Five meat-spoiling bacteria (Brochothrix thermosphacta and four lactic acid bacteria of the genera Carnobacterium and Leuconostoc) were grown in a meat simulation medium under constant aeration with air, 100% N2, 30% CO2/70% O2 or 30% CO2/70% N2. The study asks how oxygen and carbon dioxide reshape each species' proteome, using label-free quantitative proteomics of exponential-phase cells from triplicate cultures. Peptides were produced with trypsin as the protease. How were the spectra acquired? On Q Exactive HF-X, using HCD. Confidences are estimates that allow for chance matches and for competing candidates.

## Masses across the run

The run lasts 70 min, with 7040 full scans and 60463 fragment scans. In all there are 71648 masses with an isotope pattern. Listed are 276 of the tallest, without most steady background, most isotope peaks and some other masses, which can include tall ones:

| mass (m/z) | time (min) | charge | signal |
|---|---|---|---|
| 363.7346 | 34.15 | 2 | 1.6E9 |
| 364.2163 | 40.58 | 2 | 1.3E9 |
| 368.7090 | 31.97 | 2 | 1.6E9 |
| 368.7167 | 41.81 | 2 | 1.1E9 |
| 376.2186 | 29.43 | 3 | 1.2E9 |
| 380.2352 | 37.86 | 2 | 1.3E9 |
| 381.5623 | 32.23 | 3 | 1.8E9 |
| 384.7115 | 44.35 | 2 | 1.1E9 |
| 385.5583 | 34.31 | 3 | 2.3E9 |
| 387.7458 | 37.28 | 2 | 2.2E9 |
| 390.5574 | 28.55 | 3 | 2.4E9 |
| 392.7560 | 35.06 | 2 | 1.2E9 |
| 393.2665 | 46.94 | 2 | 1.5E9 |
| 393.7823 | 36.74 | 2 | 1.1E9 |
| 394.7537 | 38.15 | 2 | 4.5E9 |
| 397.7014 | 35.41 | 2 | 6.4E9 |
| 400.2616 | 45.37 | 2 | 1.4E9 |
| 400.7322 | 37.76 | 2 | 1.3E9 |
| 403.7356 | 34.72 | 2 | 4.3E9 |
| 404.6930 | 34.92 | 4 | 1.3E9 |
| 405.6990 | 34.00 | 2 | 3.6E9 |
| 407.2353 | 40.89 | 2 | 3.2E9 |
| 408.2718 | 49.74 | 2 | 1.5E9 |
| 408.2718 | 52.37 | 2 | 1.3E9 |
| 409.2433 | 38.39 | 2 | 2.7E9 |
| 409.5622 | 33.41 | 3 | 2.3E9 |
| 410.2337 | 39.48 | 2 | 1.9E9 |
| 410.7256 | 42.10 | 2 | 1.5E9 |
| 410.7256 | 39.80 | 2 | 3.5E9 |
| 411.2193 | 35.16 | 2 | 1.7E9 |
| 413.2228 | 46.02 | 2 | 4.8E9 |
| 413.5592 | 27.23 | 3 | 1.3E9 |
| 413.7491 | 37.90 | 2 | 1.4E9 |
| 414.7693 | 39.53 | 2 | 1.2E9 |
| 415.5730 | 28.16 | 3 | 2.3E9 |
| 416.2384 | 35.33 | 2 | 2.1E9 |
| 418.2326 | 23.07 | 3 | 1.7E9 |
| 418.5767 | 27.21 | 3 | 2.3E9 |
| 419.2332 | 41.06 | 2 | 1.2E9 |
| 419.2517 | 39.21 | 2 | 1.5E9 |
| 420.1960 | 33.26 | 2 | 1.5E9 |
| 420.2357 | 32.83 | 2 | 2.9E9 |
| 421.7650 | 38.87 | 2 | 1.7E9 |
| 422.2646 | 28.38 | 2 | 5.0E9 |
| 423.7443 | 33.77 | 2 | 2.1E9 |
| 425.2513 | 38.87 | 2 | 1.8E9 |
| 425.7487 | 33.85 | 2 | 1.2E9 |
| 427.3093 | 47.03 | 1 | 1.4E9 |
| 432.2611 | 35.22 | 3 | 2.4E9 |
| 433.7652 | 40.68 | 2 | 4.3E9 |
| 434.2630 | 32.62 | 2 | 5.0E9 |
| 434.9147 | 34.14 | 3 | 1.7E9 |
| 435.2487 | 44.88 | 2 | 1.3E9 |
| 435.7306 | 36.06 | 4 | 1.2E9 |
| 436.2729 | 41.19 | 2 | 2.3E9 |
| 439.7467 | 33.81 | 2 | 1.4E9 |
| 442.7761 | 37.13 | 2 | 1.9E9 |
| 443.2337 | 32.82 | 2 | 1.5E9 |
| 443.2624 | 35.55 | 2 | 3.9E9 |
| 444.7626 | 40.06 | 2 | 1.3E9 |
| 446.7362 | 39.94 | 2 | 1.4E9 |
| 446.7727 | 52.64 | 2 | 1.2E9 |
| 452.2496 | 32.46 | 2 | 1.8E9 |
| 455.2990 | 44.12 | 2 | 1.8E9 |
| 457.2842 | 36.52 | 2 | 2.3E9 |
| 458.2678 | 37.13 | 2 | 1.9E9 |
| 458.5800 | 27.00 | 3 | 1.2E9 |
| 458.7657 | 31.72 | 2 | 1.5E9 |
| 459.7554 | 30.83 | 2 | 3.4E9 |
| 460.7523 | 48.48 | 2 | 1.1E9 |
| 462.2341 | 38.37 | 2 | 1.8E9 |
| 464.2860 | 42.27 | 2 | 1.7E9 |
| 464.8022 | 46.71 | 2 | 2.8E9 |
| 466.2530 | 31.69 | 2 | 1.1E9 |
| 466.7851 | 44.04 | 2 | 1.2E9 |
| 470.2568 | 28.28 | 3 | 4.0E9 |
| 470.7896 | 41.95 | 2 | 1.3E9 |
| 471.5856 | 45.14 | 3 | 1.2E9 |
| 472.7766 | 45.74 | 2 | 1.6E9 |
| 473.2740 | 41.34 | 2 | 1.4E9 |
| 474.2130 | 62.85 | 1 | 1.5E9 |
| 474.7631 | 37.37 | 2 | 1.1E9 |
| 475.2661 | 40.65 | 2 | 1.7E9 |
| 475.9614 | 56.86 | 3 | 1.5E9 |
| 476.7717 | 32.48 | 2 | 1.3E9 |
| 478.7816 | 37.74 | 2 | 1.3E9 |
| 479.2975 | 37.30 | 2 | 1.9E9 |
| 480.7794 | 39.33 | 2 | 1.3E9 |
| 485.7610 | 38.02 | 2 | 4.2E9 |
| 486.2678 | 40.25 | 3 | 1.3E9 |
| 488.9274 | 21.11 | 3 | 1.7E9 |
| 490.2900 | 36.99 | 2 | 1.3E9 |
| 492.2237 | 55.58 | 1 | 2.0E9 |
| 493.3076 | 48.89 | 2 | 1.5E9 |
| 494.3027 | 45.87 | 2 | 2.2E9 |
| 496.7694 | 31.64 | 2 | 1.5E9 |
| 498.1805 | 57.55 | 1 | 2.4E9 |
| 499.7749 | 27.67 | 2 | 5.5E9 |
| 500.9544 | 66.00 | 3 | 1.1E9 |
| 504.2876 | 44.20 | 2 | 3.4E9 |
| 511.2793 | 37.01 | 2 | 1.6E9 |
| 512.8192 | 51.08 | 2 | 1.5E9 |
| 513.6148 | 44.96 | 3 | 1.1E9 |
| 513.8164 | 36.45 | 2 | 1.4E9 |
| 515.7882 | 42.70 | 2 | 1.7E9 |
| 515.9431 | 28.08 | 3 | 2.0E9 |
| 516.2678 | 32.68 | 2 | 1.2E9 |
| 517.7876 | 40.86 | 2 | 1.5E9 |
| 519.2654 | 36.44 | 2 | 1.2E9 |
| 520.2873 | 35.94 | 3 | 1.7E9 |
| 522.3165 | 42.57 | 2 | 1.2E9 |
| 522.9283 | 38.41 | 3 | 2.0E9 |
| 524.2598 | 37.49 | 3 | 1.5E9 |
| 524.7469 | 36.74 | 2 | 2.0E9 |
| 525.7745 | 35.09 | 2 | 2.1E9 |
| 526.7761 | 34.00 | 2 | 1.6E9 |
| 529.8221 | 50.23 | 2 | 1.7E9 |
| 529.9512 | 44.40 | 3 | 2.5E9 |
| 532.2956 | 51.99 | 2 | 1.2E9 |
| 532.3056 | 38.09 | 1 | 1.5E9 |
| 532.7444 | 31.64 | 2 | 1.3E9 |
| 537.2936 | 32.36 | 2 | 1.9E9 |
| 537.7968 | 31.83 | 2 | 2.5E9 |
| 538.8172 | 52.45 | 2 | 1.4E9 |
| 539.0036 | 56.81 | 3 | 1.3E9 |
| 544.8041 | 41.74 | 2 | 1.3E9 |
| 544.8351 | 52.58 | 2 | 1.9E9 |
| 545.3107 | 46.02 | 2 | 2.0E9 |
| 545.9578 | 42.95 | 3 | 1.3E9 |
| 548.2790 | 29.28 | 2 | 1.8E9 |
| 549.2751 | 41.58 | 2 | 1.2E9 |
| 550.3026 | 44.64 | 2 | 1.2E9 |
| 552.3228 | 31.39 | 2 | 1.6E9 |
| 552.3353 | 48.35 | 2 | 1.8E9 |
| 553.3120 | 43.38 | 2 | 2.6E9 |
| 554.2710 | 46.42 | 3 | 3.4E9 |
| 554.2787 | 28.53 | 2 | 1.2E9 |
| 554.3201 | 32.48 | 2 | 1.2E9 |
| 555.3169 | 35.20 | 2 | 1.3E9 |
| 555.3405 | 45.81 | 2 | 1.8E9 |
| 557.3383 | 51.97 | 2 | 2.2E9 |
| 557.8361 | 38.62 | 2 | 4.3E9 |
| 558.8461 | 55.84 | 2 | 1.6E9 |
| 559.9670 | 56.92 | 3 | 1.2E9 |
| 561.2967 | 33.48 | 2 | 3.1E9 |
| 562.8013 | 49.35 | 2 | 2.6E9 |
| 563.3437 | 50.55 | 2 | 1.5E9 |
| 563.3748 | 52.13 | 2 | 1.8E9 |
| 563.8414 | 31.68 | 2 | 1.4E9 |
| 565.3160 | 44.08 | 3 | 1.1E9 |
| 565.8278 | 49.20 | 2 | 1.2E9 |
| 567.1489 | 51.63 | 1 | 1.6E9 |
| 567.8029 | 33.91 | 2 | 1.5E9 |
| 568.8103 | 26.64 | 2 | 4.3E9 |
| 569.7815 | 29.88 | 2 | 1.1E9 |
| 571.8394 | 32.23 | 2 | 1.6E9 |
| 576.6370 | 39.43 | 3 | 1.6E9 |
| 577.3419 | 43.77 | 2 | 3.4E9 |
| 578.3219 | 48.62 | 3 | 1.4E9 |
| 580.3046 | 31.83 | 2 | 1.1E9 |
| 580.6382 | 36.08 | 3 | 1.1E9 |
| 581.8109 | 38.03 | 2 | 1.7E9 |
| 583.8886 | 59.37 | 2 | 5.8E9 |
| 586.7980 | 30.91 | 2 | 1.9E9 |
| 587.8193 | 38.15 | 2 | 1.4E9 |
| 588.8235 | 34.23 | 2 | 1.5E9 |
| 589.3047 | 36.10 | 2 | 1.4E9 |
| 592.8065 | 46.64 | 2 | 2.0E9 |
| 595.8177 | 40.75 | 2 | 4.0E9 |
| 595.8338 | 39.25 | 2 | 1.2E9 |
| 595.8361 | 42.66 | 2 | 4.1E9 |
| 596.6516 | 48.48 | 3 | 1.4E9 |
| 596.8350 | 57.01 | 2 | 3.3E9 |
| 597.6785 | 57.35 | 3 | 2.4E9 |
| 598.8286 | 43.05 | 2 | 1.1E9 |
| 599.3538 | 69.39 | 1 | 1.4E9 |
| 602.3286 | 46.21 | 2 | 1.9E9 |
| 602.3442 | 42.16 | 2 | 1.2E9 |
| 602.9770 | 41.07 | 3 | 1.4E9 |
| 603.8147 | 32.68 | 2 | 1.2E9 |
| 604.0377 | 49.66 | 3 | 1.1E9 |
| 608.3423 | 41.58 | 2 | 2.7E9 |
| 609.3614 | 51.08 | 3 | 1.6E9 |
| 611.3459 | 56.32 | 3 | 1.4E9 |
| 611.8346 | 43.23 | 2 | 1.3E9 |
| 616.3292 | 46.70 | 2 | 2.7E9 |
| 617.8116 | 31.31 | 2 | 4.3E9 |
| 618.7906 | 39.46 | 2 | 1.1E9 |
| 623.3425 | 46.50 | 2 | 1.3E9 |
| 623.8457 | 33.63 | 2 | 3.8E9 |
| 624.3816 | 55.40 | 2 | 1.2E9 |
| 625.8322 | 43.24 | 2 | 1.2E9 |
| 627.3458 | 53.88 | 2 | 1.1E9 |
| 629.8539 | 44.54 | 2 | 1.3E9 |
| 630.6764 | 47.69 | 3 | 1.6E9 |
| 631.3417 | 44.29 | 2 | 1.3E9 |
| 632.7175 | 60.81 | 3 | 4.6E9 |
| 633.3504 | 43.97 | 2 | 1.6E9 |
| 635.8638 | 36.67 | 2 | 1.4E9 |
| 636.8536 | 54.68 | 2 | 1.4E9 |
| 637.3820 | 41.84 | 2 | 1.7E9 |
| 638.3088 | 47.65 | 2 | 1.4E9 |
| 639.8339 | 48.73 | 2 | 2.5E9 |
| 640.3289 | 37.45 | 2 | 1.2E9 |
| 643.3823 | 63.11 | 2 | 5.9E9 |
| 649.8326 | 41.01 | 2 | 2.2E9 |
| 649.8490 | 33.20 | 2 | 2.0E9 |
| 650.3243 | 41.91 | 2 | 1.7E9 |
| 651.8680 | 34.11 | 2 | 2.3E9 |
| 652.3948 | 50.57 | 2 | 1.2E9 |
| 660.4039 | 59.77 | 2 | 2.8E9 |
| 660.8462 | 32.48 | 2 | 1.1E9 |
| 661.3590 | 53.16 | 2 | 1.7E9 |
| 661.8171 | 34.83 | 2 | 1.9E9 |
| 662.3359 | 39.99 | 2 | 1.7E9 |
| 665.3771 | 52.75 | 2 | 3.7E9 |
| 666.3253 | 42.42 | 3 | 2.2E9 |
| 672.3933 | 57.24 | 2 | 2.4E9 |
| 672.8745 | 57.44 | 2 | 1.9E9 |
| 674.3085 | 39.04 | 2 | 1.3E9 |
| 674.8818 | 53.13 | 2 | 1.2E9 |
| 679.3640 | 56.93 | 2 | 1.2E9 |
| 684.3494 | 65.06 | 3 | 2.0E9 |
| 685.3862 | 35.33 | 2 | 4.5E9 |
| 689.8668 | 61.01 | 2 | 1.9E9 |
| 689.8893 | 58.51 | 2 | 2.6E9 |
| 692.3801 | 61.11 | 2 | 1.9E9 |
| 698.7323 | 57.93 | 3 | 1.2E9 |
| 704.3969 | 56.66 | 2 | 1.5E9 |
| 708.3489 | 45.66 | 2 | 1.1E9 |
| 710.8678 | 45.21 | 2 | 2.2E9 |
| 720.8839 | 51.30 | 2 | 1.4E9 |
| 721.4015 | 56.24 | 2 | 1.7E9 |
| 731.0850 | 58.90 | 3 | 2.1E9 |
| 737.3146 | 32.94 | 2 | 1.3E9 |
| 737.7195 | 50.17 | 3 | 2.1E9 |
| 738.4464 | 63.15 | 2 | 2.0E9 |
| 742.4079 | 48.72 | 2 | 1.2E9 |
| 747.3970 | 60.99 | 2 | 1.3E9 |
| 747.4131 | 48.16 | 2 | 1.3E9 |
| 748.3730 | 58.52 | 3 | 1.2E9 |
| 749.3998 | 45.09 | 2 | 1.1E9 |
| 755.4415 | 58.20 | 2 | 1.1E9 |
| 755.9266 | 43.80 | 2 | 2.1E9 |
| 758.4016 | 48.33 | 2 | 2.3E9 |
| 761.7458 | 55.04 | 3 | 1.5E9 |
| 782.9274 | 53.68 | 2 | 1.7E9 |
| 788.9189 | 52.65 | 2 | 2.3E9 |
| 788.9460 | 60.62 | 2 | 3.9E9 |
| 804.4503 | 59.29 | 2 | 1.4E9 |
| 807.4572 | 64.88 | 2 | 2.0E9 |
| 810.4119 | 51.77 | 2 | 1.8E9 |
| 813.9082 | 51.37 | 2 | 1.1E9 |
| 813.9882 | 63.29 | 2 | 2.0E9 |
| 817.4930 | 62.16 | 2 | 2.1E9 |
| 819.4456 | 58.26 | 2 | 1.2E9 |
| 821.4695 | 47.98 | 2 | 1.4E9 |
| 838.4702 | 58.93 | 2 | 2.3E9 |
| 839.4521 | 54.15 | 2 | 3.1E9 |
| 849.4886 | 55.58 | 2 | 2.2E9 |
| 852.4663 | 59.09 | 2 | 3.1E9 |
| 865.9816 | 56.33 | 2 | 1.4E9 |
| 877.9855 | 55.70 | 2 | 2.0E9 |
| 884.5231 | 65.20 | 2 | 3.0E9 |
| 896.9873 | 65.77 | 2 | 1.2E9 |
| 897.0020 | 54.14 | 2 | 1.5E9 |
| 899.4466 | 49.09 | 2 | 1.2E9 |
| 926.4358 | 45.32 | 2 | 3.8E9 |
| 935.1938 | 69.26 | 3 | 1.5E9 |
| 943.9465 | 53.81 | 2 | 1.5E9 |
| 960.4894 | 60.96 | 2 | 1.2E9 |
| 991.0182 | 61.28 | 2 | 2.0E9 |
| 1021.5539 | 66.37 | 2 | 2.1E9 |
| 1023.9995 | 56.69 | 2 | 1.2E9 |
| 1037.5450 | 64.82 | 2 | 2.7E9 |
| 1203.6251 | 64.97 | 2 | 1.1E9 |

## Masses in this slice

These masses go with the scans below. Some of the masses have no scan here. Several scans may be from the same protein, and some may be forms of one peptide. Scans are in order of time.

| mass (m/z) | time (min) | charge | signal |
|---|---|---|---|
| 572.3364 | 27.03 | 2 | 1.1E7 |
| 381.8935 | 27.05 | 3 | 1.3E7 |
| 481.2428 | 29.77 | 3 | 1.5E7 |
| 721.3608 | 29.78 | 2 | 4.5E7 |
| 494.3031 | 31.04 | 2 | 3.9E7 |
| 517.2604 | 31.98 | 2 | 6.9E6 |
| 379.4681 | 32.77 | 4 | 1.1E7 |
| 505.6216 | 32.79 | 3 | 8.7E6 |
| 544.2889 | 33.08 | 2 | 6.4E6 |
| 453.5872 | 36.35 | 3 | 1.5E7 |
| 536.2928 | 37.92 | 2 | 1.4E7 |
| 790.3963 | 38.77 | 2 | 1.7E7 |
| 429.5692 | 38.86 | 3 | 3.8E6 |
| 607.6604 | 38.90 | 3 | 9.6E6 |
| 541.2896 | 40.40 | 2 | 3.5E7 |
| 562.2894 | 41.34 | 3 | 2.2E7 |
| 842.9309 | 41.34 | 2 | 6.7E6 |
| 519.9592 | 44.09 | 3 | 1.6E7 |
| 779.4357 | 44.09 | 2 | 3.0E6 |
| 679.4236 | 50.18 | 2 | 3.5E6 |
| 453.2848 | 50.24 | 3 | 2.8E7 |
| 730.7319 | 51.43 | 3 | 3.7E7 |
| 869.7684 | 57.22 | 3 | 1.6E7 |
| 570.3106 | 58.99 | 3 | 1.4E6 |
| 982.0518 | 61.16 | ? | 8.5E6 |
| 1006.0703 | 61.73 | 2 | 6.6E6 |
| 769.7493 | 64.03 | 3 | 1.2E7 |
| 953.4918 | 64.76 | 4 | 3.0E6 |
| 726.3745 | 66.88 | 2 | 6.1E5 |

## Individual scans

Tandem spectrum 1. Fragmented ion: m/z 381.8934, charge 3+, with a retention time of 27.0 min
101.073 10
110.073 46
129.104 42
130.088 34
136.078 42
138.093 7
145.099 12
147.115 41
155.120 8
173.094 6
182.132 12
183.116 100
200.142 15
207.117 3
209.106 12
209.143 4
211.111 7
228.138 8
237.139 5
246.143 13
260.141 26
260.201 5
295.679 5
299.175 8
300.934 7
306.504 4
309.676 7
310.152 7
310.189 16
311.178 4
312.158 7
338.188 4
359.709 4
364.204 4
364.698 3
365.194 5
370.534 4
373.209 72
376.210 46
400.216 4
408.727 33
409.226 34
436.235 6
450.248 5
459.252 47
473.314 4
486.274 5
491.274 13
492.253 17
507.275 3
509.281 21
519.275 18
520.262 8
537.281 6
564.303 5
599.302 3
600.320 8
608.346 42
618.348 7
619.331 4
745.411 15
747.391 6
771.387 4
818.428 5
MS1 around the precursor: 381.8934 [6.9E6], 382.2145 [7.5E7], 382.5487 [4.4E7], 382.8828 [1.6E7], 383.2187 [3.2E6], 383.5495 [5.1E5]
Candidate peptides:
1. LRSENANVIK	90%
Source protein: Chromosome partition protein Smc (smc, A0A1D2JXC4)
Peak labels:
129.104	y1-H2O
130.088	y1-NH3
147.115	y1
260.201	y2
473.314	y4
486.274	b4
507.275	y9-NH3 2+
600.320	b5

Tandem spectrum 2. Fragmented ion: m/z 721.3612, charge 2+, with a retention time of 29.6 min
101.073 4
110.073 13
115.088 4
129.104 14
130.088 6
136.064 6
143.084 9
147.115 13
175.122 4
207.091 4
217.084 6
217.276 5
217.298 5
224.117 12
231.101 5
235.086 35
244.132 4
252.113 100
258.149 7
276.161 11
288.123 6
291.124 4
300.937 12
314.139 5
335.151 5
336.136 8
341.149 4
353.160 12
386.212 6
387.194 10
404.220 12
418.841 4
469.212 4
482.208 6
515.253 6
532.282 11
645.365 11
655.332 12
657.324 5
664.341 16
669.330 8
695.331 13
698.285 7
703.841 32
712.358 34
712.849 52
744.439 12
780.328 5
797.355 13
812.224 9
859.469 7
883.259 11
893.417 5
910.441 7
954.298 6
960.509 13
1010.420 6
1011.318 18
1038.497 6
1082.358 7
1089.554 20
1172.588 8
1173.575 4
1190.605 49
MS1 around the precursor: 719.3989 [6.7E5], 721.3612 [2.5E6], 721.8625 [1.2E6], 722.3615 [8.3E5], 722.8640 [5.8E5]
Candidate peptides:
1. NHTETDVLQQEK	99%
Source protein: Chromosome partition protein Smc (smc, A0A1D2JXC4)
Peak labels:
101.073	Q immonium
110.073	H immonium
129.104	y1-H2O
130.088	y1-NH3
147.115	y1
217.084	internal TD
224.117	a2
231.101	internal TE
235.086	b2-NH3
252.113	b2
258.149	y2-H2O
276.161	y2
335.151	b3-H2O
336.136	b3-NH3
353.160	b3
386.212	y3-H2O
387.194	y3-NH3
404.220	y3
469.212	internal HTET
482.208	b4
515.253	y4-NH3
532.282	y4
645.365	y5
655.332	y11-H2O 2+
664.341	y11 2+
698.285	b6
712.358	precursor-H2O 2+
712.849	precursor-NH3 2+
744.439	y6
780.328	b7-NH3
797.355	b7
859.469	y7
893.417	b8-NH3
910.441	b8
960.509	y8
1038.497	b9
1089.554	y9
1172.588	y10-H2O
1173.575	y10-NH3
1190.605	y10

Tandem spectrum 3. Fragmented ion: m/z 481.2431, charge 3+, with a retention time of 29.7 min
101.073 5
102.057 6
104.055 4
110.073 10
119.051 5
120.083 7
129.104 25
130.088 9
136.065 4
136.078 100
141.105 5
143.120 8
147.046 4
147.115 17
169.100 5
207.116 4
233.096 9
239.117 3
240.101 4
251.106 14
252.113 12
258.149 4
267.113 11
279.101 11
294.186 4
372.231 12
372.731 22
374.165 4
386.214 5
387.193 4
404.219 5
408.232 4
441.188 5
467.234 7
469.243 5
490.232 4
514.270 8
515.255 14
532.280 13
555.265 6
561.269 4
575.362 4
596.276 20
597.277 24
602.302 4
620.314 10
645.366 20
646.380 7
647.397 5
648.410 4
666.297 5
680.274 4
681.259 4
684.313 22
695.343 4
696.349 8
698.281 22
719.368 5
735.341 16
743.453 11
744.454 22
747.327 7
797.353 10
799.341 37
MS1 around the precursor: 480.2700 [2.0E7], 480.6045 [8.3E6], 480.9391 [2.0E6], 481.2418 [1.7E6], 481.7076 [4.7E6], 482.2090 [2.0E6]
Same neutral mass as scan 2, at another charge and at about the same time. The peaks in common include that scan's b2, b6, b7, y1, y3, y4 and y5.
Candidate peptides:
1. NHTETDVLQQEK	99%
Source protein: Chromosome partition protein Smc (smc, A0A1D2JXC4)
Peak labels:
101.073	Q immonium
102.057	E immonium
110.073	H immonium
129.104	y1-H2O
130.088	y1-NH3
147.115	y1
233.096	b4-NH3 2+
252.113	b2
258.149	y2-H2O
387.193	y3-NH3
404.219	y3
514.270	y4-H2O
515.255	y4-NH3
532.280	y4
645.366	y5
680.274	b6-H2O
681.259	b6-NH3
698.281	b6
797.353	b7
Likely interfering peptide: HESLEVPASNVKK [z=3] - b2 267.113, b4 467.234, y5 575.362, b5 596.276, b6 695.343, y7 743.453

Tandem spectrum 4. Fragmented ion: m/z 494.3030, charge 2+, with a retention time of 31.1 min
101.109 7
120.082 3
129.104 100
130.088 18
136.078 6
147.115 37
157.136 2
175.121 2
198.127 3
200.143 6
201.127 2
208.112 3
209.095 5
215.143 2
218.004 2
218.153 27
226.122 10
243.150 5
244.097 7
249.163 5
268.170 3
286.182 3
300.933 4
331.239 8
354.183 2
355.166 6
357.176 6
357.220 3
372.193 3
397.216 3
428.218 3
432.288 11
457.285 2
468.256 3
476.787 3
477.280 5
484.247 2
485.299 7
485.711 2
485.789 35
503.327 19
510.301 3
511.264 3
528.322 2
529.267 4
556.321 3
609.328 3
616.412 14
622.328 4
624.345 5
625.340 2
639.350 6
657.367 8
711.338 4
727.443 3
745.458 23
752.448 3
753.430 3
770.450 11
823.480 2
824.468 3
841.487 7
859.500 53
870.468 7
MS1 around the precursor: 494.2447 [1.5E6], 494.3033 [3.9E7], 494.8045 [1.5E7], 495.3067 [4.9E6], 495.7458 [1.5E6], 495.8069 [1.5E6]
Candidate peptides:
1. KNEIATLAK	99%
Source protein: Chromosome partition protein Smc (smc, A0A1D2JXC4)
Peak labels:
101.109	a1
129.104	y1-H2O
130.088	y1-NH3
147.115	y1
200.143	y2-H2O
201.127	y2-NH3
215.143	internal TL
218.153	y2
226.122	b2-NH3
243.150	b2
244.097	internal NE
268.170	internal IAT-H2O
286.182	internal IAT
331.239	y3
354.183	b3-H2O
355.166	b3-NH3
357.220	internal ATLA
372.193	b3
428.218	internal NEIA
432.288	y4
468.256	b4-NH3
485.299	precursor-H2O 2+
485.789	precursor-NH3 2+
503.327	y5
528.322	a5
556.321	b5
616.412	y6
639.350	b6-H2O
657.367	b6
727.443	y7-H2O
745.458	y7
752.448	b7-H2O
753.430	b7-NH3
770.450	b7
823.480	b8-H2O
824.468	b8-NH3
841.487	b8
859.500	y8

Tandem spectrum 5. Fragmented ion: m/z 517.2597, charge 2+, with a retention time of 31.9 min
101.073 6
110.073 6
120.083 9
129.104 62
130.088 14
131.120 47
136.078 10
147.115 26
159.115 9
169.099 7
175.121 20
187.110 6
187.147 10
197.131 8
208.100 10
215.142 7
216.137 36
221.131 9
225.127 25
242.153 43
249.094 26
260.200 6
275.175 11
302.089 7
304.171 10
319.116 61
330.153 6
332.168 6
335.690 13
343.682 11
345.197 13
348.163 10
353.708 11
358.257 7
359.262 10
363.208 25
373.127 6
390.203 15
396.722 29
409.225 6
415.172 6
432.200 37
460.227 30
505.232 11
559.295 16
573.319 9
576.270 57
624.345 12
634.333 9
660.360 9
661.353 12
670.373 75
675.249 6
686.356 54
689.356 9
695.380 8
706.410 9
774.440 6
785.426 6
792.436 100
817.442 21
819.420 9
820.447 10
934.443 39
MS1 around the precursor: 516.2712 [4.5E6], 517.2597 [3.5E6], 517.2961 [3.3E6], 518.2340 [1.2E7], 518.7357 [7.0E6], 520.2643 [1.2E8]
Candidate peptides:
1. VN(deam)GQC(cam)DVLK	85%
Source protein: Chromosome partition protein Smc (smc, A0A1D2JXC4)
Peak labels:
101.073	Q immonium
129.104	y1-H2O
130.088	y1-NH3
147.115	y1
187.110	a2
260.200	y2
634.333	y5
675.249	b6
819.420	y7
934.443	y8

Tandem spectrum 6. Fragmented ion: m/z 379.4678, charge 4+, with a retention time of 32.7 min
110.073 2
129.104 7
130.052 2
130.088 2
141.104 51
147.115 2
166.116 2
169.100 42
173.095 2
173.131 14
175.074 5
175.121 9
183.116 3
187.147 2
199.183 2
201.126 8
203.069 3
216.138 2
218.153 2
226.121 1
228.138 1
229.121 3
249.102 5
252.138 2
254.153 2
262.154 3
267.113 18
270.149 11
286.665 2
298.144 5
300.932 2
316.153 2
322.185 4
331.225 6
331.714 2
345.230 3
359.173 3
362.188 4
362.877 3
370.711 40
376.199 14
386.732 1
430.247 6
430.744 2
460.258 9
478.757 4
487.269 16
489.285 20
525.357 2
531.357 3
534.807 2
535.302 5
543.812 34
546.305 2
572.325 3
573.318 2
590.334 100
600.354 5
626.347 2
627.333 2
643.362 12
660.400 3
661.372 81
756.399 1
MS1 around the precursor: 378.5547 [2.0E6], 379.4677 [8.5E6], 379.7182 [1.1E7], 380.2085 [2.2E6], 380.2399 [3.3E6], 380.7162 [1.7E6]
Candidate peptides:
1. IDSILNSKPTDRR	99%
Source protein: Chromosome partition protein Smc (smc, A0A1D2JXC4)
Peak labels:
166.116	y2 2+
175.121	y1
201.126	a2
229.121	b2
298.144	b3-H2O
316.153	b3
331.225	y2
362.877	y9 3+
386.732	y6 2+
430.247	y7 2+
478.757	y8-NH3 2+
487.269	y8 2+
534.807	y9-H2O 2+
535.302	b10 2+
543.812	y9 2+
600.354	y10 2+
626.347	y5-H2O
627.333	y5-NH3

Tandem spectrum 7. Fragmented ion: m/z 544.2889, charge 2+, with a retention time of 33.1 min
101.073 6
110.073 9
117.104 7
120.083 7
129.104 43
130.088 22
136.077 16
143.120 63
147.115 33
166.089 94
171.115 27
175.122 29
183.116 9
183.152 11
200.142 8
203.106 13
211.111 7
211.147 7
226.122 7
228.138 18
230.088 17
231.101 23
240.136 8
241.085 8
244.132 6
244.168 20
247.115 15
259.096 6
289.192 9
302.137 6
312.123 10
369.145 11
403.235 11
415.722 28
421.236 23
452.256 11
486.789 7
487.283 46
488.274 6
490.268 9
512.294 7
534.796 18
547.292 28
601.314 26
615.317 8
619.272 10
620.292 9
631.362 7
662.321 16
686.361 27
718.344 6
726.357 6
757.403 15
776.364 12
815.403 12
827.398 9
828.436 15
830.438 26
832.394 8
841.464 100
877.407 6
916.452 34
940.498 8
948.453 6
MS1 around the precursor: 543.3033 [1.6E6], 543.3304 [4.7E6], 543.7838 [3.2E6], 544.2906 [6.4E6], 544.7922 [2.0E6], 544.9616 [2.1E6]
Candidate peptides:
1. AVTEAYYAAK picked at isotope +1	90%
Source protein: peptidylprolyl isomerase (BTBSAS_90081, A0A1D2KYS8)
Peak labels:
129.104	y1-H2O
130.088	y1-NH3
136.077	Y immonium
143.120	a2
147.115	y1
171.115	b2
200.142	y2-H2O
244.168	a3
289.192	y3
302.137	internal TEA
452.256	y4
615.317	y5
686.361	y6
815.403	y7
916.452	y8
Likely interfering peptide: VQDKIVATNDGSLDR [z=3] - y1 175.122, b2 228.138, y3 403.235, y4 490.268, y5 547.292, y6 662.321, y7 776.364, y8 877.407, y9 948.453

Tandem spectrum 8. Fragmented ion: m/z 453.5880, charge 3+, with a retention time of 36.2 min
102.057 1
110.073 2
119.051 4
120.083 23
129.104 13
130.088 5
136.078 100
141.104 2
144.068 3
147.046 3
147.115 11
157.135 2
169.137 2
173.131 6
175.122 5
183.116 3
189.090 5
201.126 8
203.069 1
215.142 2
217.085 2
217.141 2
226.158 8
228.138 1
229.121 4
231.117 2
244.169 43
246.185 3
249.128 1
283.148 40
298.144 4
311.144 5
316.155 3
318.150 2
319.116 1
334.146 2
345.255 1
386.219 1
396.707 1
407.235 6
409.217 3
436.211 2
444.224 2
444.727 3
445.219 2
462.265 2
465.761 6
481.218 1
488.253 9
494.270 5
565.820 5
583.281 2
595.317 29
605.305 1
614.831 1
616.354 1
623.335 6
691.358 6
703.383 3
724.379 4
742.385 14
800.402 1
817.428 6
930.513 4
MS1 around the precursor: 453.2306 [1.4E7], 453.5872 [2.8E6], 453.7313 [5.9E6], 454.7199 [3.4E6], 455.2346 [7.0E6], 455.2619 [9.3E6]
Relative to scan 6, the neutral mass is about 156.10 Da lighter. Shared peaks include scan 6's b2, b3 and y1. Moved by the same mass, divided by the ion's charge: scan 6's y8 2+ to 409.217 (y7 2+ here), y9 2+ to 465.761 (y8 2+ here).
Candidate peptides:
1. IDSILNSKPTDR	90%
Source protein: Chromosome partition protein Smc (smc, A0A1D2JXC4)
Peak labels:
175.122	y1
201.126	a2
229.121	b2
298.144	b3-H2O
316.155	b3
409.217	y7 2+
465.761	y8 2+
488.253	y4
565.820	y10 2+
616.354	y5
623.335	y11 2+
703.383	y6
800.402	y7-NH3
817.428	y7
930.513	y8
Likely interfering peptide: YFTSYPK [z=2] - y1 147.115, y2 244.169, b2 311.144, y3 407.235, y4 494.270, y5 595.317, y6 742.385

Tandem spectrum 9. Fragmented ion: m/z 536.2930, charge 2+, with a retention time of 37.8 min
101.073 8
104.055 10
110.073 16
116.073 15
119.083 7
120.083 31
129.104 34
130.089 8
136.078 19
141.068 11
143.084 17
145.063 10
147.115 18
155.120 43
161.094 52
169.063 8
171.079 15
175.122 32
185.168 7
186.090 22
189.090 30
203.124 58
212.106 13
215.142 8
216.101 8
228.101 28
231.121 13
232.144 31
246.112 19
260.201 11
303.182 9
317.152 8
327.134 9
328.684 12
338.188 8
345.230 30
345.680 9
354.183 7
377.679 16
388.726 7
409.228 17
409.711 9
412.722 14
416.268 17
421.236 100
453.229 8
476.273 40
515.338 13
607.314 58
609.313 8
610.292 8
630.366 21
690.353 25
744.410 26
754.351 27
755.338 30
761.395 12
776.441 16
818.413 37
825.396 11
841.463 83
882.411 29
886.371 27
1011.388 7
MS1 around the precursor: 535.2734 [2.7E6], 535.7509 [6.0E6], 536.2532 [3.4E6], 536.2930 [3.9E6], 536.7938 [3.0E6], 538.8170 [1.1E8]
Candidate peptides:
1. VMPNDVIQR	99%
Source protein: Chromosome partition protein Smc (smc, A0A1D2JXC4)
Peak labels:
101.073	Q immonium
104.055	M immonium
175.122	y1
203.124	a2
231.121	b2
303.182	y2
327.134	internal PND
412.722	y7-NH3 2+
416.268	y3
421.236	y7 2+
515.338	y4
630.366	y5
744.410	y6
841.463	y7
Likely interfering peptide: TSGAM(ox)MMLGR [z=2] - b2 189.090, y2 232.144, b3 246.112, b4 317.152, y3 345.230, y4 476.273, y5 607.314, y6 754.351, y8 882.411

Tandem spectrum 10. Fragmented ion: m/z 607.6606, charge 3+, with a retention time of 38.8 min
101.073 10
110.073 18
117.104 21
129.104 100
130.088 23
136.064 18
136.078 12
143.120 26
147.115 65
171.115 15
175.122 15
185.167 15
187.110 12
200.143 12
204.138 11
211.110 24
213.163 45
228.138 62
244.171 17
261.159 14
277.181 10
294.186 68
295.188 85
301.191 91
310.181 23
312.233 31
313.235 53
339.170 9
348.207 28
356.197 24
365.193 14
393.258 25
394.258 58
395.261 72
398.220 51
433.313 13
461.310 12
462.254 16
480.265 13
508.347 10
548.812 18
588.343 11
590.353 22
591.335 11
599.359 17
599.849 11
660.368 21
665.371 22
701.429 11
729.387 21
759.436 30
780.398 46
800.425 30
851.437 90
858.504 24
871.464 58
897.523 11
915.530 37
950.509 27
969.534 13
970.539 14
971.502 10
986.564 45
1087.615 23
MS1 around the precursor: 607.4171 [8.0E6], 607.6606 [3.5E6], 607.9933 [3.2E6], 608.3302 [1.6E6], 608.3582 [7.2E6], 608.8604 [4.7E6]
Candidate peptides:
1. LKATEADAAVADNQLYK	99%
Source protein: Chromosome partition protein Smc (smc, A0A1D2JXC4)
Peak labels:
101.073	Q immonium
129.104	y1-H2O
130.088	y1-NH3
136.078	Y immonium
147.115	y1
301.191	internal KAT
310.181	y2
365.193	b7 2+
665.371	y5
729.387	b7
780.398	y6
800.425	b8
851.437	y7
871.464	b9
950.509	y8
970.539	b10
Likely interfering peptide: VQQVVEAAIEK [z=2] - b2 228.138, b3 356.197, y6 660.368, y7 759.436, y8 858.504, y9 986.564

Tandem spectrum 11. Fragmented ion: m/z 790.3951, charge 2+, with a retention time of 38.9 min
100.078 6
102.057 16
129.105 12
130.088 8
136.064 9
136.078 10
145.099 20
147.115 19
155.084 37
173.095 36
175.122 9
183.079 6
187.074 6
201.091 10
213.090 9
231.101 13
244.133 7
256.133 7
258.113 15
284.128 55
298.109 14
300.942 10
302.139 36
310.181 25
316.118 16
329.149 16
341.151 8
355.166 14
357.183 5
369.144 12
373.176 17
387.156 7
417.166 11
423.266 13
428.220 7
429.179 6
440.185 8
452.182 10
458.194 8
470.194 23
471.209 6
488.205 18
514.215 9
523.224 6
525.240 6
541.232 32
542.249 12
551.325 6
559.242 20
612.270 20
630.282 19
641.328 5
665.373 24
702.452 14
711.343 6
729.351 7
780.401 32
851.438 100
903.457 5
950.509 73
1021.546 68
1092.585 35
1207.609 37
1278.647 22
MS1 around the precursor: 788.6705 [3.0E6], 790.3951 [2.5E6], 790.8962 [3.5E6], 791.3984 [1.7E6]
Compared with scan 10, this peptide measures about 241.18 Da lighter. Shared peaks include that scan's y1, y2, y5, y6, y7 and y8. Moved by the same mass: scan 10's b7 to 488.205 (b5 here), b8 to 559.242 (b6 here), b9 to 630.282 (b7 here), b10 to 729.351 (b8 here).
Candidate peptides:
1. ATEADAAVADNQLYK	99%
Source protein: Chromosome partition protein Smc (smc, A0A1D2JXC4)
Peak labels:
102.057	E immonium
129.105	y1-H2O
130.088	y1-NH3
136.078	Y immonium
145.099	a2
147.115	y1
155.084	b2-H2O
173.095	b2
183.079	internal EA-H2O
187.074	internal AD
201.091	internal EA
213.090	internal TE-H2O
231.101	internal TE
258.113	internal ADA
284.128	b3-H2O
298.109	internal EAD-H2O
302.139	b3
310.181	y2
316.118	internal EAD
329.149	internal ADAA
355.166	b4-H2O
357.183	internal DAAV
373.176	b4
387.156	internal EADA
417.166	internal TEAD
423.266	y3
429.179	internal ADNQ
470.194	b5-H2O
488.205	b5
541.232	b6-H2O
551.325	y4
559.242	b6
612.270	b7-H2O
630.282	b7
665.373	y5
711.343	b8-H2O
729.351	b8
780.401	y6
851.438	y7
950.509	y8
1021.546	y9
1092.585	y10
1207.609	y11
1278.647	y12

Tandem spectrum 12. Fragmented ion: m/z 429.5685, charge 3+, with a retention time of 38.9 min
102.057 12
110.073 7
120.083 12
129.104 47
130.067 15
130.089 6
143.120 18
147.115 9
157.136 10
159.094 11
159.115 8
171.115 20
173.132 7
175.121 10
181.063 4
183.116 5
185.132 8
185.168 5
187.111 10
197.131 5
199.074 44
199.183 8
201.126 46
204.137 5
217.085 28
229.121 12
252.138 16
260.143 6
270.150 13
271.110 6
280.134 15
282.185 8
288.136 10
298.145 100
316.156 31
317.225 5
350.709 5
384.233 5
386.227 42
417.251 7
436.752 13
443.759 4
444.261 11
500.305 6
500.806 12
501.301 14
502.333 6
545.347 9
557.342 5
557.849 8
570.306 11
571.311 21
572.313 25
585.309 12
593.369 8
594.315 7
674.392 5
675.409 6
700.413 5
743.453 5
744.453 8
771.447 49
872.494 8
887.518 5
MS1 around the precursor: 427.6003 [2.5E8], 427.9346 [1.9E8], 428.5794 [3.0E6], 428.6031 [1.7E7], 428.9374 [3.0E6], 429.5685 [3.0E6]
Candidate peptides:
1. VEWTPEKIER	99%
Source protein: Chromosome partition protein Smc (smc, A0A1D2JXC4)
Peak labels:
102.057	E immonium
159.094	W immonium
175.121	y1
201.126	a2
229.121	b2
386.227	y6 2+
417.251	y3
436.752	y7 2+
545.347	y4
585.309	y9-H2O 2+
594.315	y9 2+
674.392	y5
771.447	y6
872.494	y7

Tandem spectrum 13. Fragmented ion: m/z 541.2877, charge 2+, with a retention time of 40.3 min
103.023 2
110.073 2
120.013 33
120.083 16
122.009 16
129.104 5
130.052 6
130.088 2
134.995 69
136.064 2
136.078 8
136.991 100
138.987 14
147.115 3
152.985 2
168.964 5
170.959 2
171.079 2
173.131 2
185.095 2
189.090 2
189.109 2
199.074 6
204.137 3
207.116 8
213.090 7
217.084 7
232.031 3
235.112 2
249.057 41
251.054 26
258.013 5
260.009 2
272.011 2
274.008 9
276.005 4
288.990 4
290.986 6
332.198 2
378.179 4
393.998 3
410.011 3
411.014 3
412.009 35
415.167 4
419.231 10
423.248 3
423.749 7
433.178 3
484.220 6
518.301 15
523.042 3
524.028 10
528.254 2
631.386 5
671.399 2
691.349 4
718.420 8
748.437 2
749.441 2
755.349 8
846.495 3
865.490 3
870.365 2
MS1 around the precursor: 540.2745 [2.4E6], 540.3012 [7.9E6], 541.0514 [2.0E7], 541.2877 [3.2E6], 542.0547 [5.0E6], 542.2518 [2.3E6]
Candidate peptides:
1. ESFSIVSQGK	90%
Source protein: Chromosome partition protein Smc (smc, A0A1D2JXC4)
Peak labels:
120.083	F immonium
129.104	y1-H2O
130.088	y1-NH3
147.115	y1
189.090	a2
199.074	b2-H2O
204.137	y2
217.084	b2
332.198	y3
419.231	y4
433.178	b4-H2O
518.301	y5
631.386	y6
718.420	y7
865.490	y8

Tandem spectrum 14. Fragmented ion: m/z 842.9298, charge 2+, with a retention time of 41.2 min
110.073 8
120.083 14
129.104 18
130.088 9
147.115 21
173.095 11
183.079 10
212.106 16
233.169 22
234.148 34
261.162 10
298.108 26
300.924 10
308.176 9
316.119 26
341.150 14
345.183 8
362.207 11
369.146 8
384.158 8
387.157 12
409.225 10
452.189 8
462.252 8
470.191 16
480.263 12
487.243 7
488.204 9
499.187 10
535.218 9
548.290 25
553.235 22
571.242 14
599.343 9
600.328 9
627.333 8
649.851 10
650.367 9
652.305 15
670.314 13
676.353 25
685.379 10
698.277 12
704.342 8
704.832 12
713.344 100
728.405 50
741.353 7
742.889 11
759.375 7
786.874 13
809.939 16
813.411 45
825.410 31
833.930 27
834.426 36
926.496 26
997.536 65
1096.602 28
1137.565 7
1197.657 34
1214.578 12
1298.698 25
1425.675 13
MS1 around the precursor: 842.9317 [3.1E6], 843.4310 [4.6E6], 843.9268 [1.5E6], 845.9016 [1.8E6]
Candidate peptides:
1. EADATTVALHQWQSK	99%
Source protein: Chromosome partition protein Smc (smc, A0A1D2JXC4)
Peak labels:
110.073	H immonium
129.104	y1-H2O
130.088	y1-NH3
147.115	y1
173.095	a2
183.079	b2-H2O
234.148	y2
298.108	b3-H2O
316.119	b3
345.183	y3-NH3
362.207	y3
369.146	b4-H2O
387.157	b4
470.191	b5-H2O
488.204	b5
548.290	y4
571.242	b6-H2O
649.851	y11 2+
670.314	b7-H2O
676.353	y5
685.379	y12 2+
741.353	b8-H2O
742.889	y13 2+
759.375	b8
813.411	y6
833.930	precursor-H2O 2+
834.426	precursor-NH3 2+
926.496	y7
997.536	y8
1096.602	y9
1137.565	b11
1197.657	y10
1298.698	y11

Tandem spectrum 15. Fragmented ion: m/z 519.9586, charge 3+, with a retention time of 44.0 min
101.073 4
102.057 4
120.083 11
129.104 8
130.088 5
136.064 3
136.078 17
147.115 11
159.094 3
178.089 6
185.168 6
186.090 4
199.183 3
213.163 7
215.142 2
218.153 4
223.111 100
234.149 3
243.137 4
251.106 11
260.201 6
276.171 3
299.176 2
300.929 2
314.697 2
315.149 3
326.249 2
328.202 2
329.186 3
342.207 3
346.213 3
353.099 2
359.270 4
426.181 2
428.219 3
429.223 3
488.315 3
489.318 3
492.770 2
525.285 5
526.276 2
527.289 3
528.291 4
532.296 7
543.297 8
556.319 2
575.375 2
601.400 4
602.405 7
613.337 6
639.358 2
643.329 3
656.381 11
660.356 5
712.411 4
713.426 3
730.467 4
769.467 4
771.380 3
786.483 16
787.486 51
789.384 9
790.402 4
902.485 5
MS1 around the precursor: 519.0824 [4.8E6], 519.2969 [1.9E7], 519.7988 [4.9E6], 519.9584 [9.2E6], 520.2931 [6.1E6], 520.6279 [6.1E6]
Candidate peptides:
1. KQAQSLLEQWQAK	99%
Source protein: Chromosome partition protein Smc (smc, A0A1D2JXC4)
Peak labels:
101.073	Q immonium
102.057	E immonium
120.083	b2-H2O 2+
129.104	y1-H2O
130.088	y1-NH3
147.115	y1
159.094	W immonium
218.153	y2
328.202	b3
329.186	y3-NH3
346.213	y3
525.285	b5-H2O
532.296	y4
543.297	b5
639.358	b6-NH3
643.329	y5-NH3
656.381	b6
660.356	y5
769.467	b7
902.485	y7

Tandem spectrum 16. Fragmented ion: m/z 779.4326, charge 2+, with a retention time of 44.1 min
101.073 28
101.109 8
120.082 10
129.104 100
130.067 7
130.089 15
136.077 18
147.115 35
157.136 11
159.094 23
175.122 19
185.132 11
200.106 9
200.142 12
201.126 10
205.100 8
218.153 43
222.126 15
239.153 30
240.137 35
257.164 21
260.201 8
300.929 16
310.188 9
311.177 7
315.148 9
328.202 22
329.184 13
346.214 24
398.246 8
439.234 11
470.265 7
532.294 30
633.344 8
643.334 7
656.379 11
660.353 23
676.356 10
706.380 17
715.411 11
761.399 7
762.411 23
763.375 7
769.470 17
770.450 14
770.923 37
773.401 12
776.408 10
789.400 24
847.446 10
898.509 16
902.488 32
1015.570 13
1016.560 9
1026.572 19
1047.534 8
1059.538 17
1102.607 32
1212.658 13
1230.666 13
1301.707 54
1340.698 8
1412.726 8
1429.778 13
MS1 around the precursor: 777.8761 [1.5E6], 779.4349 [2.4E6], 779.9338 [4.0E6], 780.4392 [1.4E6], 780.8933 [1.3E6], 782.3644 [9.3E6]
Same neutral mass as scan 15, in a different charge state and at about the same time. Shared peaks include that scan's b6, b7, y1, y2, y3, y4, y5 and y7.
Candidate peptides:
1. KQAQSLLEQWQAK	99%
Source protein: Chromosome partition protein Smc (smc, A0A1D2JXC4)
Peak labels:
101.073	Q immonium
101.109	a1
129.104	y1-H2O
130.089	y1-NH3
147.115	y1
159.094	W immonium
200.106	internal QA
200.142	y2-H2O
201.126	y2-NH3
218.153	y2
239.153	b2-H2O
240.137	b2-NH3
257.164	b2
310.188	b3-H2O
311.177	b3-NH3
315.148	internal QW
328.202	b3
329.184	y3-NH3
346.214	y3
439.234	b4-NH3
532.294	y4
643.334	y5-NH3
656.379	b6
660.353	y5
706.380	b12 2+
769.470	b7
770.923	precursor-NH3 2+
789.400	y6
898.509	b8
902.488	y7
1015.570	y8
1026.572	b9
1102.607	y9
1212.658	b10
1230.666	y10
1301.707	y11
1412.726	y12-NH3
1429.778	y12

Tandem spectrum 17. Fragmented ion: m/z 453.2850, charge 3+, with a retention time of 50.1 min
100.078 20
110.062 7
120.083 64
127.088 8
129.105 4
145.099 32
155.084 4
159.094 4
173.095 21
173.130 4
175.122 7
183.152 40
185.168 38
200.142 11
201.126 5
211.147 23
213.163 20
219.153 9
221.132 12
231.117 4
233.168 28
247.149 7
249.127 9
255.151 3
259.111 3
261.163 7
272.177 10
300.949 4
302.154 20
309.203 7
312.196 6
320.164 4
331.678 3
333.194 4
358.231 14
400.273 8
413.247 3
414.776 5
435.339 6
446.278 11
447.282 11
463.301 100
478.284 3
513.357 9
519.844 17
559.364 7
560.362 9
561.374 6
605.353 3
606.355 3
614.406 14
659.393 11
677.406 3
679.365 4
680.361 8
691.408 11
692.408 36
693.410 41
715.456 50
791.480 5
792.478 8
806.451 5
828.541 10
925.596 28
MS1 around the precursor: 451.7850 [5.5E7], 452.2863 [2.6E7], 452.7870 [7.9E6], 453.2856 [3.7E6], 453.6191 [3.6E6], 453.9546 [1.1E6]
Candidate peptides:
1. ATFLPITTIKPR	99%
Source protein: Chromosome partition protein Smc (smc, A0A1D2JXC4)
Peak labels:
120.083	F immonium
145.099	a2
155.084	b2-H2O
173.095	b2
175.122	y1
183.152	internal LP-CO
211.147	internal LP
221.132	internal TF-CO
231.117	internal TF-H2O
233.168	internal FL-CO
249.127	internal TF
255.151	y2-NH3
261.163	internal FL
272.177	y2
302.154	b3-H2O
312.196	internal PIT
320.164	b3
358.231	y6 2+
400.273	y3
413.247	internal PITT
414.776	y7 2+
447.282	precursor-H2O 3+
463.301	y8 2+
513.357	y4
519.844	y9 2+
614.406	y5
715.456	y6
828.541	y7
925.596	y8

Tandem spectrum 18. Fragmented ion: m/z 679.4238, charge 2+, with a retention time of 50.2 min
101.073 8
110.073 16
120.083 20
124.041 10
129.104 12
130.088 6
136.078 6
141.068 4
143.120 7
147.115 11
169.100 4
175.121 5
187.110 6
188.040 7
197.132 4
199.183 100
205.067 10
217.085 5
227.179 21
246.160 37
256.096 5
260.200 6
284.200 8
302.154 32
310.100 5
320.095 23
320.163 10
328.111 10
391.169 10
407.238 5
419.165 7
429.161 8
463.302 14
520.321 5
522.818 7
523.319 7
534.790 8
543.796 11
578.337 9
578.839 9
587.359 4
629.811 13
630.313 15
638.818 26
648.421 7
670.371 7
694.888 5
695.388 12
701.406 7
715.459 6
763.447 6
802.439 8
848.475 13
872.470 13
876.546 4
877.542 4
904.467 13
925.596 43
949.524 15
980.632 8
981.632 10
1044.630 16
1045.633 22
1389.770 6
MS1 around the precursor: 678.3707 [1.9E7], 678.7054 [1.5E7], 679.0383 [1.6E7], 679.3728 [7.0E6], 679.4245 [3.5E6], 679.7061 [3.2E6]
The same neutral mass as scan 17, in a different charge state and at about the same time. The peaks in common include that scan's b3, y1, y6, y8 and y8 2+.
Candidate peptides:
1. ATFLPITTIKPR	90%
Source protein: Chromosome partition protein Smc (smc, A0A1D2JXC4)
Peak labels:
120.083	F immonium
175.121	y1
302.154	b3-H2O
320.163	b3
463.302	y8 2+
715.459	y6
925.596	y8
Likely interfering peptide: IIGM(ox)DVTDQPALDKLM(ox)IK [z=3] - y1 147.115, b2 227.179, y2 260.200, b3 284.200, y3 407.238, y4 520.321, y5 648.421, y6 763.447, y9 1044.630

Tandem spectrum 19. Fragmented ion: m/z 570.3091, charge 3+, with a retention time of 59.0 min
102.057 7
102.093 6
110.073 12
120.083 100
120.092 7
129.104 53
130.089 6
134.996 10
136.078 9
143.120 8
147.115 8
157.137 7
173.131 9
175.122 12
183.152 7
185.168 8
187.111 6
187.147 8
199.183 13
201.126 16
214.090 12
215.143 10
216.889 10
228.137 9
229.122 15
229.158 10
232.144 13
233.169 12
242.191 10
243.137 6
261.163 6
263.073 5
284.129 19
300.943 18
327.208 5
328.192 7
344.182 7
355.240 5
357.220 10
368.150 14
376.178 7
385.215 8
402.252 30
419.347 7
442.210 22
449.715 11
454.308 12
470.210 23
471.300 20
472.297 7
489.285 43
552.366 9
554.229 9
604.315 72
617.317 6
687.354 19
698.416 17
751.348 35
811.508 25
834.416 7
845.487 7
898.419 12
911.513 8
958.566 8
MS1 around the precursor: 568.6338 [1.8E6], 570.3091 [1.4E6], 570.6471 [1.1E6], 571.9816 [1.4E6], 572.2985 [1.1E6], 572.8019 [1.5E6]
Candidate peptides:
1. LKDIVELFM(ox)DSGLGR	99%
Source protein: Chromosome partition protein Smc (smc, A0A1D2JXC4)
Peak labels:
102.057	E immonium
120.083	F immonium
175.122	y1
201.126	internal DI-CO
215.143	internal EL-CO
228.137	internal GLG
229.122	internal DI
232.144	y2
233.169	internal LF-CO
242.191	b2
243.137	internal EL
261.163	internal LF
263.073	internal M(ox)D
328.192	internal DIV
344.182	y7-CH4SO 2+
357.220	b3
376.178	y7 2+
402.252	y4
449.715	y8 2+
489.285	y5
604.315	y6
687.354	y7-CH4SO
698.416	b6
751.348	y7
811.508	b7
898.419	y8
958.566	b8

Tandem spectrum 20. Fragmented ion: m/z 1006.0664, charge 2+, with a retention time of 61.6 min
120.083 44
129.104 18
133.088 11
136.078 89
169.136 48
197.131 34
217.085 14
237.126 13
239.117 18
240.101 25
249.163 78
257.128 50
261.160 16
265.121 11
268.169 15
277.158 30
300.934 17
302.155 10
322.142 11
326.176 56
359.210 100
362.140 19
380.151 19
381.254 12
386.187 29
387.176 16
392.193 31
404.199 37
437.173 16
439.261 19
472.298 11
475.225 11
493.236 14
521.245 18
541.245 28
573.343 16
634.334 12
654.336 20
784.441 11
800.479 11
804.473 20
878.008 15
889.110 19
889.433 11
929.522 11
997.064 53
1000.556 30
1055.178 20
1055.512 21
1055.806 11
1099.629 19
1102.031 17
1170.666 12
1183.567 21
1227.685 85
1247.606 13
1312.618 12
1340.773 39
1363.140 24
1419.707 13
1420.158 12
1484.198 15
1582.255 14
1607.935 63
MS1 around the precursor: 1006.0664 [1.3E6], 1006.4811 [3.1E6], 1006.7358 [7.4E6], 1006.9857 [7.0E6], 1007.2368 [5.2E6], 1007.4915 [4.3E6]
Candidate peptides:
1. QQFPGLIGAVAEQVTIPSR	99%
Source protein: Chromosome partition protein Smc (smc, A0A1D2JXC4)
Peak labels:
120.083	F immonium
239.117	b2-H2O
240.101	b2-NH3
257.128	b2
268.169	internal PGL
302.155	internal FPG
359.210	y3
381.254	internal PGLI
386.187	b3-H2O
387.176	b3-NH3
404.199	b3
472.298	y4
541.245	b5-NH3
573.343	y5
654.336	b6-NH3
784.441	b7
800.479	y7
804.473	y16 2+
878.008	y17 2+
929.522	y8
997.064	precursor-H2O 2+
1000.556	y9
1099.629	y10
1170.666	y11
1227.685	y12
1340.773	y13
1607.935	y16

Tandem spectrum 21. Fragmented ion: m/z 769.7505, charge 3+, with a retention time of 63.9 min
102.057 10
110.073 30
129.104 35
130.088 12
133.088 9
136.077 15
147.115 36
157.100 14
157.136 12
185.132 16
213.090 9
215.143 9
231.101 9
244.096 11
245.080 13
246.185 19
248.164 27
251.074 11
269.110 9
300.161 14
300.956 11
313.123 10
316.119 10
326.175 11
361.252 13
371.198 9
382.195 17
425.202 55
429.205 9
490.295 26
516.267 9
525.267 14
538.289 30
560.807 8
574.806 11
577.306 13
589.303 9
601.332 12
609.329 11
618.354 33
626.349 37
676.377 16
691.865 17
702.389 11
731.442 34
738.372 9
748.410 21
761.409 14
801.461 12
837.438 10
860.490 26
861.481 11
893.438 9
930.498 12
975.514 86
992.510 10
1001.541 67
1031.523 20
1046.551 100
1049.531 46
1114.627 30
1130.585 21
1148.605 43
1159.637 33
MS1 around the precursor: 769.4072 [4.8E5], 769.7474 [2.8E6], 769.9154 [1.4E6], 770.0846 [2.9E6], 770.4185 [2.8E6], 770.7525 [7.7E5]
Candidate peptides:
1. ETLEKYEVGVLADEIQELTK	99%
Source protein: Chromosome partition protein Smc (smc, A0A1D2JXC4)
Peak labels:
102.057	a1
129.104	y1-H2O
130.088	y1-NH3
136.077	Y immonium
147.115	y1
157.100	internal VG
157.136	internal LA-CO
185.132	internal LA
213.090	b2-H2O
215.143	internal TL
231.101	b2
245.080	internal DE
248.164	y2
300.161	internal LAD
316.119	internal ADE
326.175	b3-H2O
361.252	y3
371.198	internal EIQ
429.205	internal LADE
490.295	y4
516.267	b9-H2O 2+
525.267	b9 2+
574.806	b10 2+
601.332	b5
618.354	y5
731.442	y6
860.490	y7
893.438	b7
975.514	y8
992.510	b8
1031.523	b9-H2O
1046.551	y9
1049.531	b9
1130.585	b10-H2O
1148.605	b10
1159.637	y10

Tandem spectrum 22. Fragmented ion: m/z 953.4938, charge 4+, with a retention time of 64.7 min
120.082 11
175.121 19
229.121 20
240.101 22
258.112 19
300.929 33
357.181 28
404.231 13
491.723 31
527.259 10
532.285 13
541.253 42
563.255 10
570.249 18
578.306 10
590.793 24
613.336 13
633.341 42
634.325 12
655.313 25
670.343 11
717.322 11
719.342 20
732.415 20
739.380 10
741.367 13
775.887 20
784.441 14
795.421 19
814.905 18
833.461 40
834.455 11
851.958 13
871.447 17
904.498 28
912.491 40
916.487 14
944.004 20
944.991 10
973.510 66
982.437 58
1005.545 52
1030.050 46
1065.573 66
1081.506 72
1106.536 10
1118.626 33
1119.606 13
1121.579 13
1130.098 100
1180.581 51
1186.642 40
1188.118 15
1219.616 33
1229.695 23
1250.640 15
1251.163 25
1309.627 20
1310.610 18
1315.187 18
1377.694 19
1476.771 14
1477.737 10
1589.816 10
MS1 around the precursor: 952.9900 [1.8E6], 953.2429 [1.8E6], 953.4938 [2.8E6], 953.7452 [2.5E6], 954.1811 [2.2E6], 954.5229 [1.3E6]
Candidate peptides:
1. ALHGQASDSDVVEQLEAINEIIVSATAEKETQQER picked at isotope +2	90%
Source protein: Chromosome partition protein Smc (smc, A0A1D2JXC4)
Peak labels:
175.121	y1
229.121	internal VE
240.101	internal EQ-H2O
258.112	internal EQ
357.181	internal VEQ
491.723	b10 2+
541.253	b11 2+
578.306	b6
590.793	b12 2+
655.313	b13 2+
719.342	b14 2+
775.887	b15 2+
795.421	y14 2+
851.958	y15 2+
916.487	y16 2+
973.510	y17 2+
982.437	b10
1030.050	y18 2+
1065.573	y19 2+
1081.506	b11
1121.579	y20-NH3 2+
1130.098	y20 2+
1180.581	b12
1186.642	y21 2+
1219.616	y10
1251.163	b24-H2O 2+
1309.627	b13
1315.187	y23 2+
1377.694	y12
1589.816	y14

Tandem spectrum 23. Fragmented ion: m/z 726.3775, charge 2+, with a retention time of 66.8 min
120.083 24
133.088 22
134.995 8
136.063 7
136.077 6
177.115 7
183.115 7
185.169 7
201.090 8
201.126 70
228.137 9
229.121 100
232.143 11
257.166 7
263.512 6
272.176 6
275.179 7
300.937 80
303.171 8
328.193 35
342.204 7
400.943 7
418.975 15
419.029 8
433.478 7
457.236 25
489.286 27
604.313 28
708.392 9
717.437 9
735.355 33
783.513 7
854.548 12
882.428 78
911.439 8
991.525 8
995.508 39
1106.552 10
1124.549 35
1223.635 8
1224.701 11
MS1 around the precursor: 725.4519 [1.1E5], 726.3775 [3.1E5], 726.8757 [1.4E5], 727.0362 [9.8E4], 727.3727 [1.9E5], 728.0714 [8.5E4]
Against scan 19, this peptide measures about 257.17 Da lighter. Shared peaks include that scan's y2, y5 and y6.
Candidate peptides:
1. DIVELFMDSGLGR	99%
Source protein: Chromosome partition protein Smc (smc, A0A1D2JXC4)
Peak labels:
120.083	F immonium
201.126	a2
228.137	internal GLG
229.121	b2
232.143	y2
328.193	b3
342.204	internal IVE
457.236	b4
489.286	y5
604.313	y6
735.355	y7
882.428	y8
995.508	y9
1106.552	y10-H2O
1124.549	y10
1223.635	y11

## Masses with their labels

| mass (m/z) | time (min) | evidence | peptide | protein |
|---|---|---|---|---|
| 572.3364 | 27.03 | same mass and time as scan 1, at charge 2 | LRSENANVIK | smc |
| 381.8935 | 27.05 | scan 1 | LRSENANVIK | smc |
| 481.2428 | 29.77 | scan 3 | NHTETDVLQQEK | smc |
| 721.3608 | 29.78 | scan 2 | NHTETDVLQQEK | smc |
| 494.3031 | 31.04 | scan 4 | KNEIATLAK | smc |
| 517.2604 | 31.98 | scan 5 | VN(deam)GQC(cam)DVLK | smc |
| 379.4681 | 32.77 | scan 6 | IDSILNSKPTDRR | smc |
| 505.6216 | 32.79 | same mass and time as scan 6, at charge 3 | IDSILNSKPTDRR | smc |
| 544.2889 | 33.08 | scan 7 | AVTEAYYAAK picked at isotope +1 | peptidylprolyl isomerase (A0A1D2KYS8) |
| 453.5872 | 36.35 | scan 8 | IDSILNSKPTDR | smc |
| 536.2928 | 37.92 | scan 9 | VMPNDVIQR | smc |
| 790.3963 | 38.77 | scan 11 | ATEADAAVADNQLYK | smc |
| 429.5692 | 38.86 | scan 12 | VEWTPEKIER | smc |
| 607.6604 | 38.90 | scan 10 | LKATEADAAVADNQLYK | smc |
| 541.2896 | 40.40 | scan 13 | ESFSIVSQGK | smc |
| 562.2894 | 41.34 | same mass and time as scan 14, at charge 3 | EADATTVALHQWQSK | smc |
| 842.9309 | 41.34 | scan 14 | EADATTVALHQWQSK | smc |
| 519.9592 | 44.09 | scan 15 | KQAQSLLEQWQAK | smc |
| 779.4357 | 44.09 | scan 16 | KQAQSLLEQWQAK | smc |
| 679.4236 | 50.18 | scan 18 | ATFLPITTIKPR | smc |
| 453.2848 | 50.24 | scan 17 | ATFLPITTIKPR | smc |
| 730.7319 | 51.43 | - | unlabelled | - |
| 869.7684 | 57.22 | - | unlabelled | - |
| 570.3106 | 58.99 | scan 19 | LKDIVELFM(ox)DSGLGR | smc |
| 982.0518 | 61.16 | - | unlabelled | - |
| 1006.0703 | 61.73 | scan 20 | QQFPGLIGAVAEQVTIPSR | smc |
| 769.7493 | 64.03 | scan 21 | ETLEKYEVGVLADEIQELTK | smc |
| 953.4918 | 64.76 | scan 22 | ALHGQASDSDVVEQLEAINEIIVSATAEKETQQER picked at isotope +2 | smc |
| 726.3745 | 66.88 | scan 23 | DIVELFMDSGLGR | smc |

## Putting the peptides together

- Scans 1, 2, 3, 4, 5, 6, 8, 9, 10, 11, 12, 13, 14, 15, 16, 17, 18, 19, 20, 21, 22 and 23: 19 peptides of Chromosome partition protein Smc (smc, A0A1D2JXC4). These scans cover residues 121-158, 220-254, 260-272, 300-308, 311-345, 371-380, 416-437, 462-478, 515-533, 572-592 and 676-684 of its 1187 residues.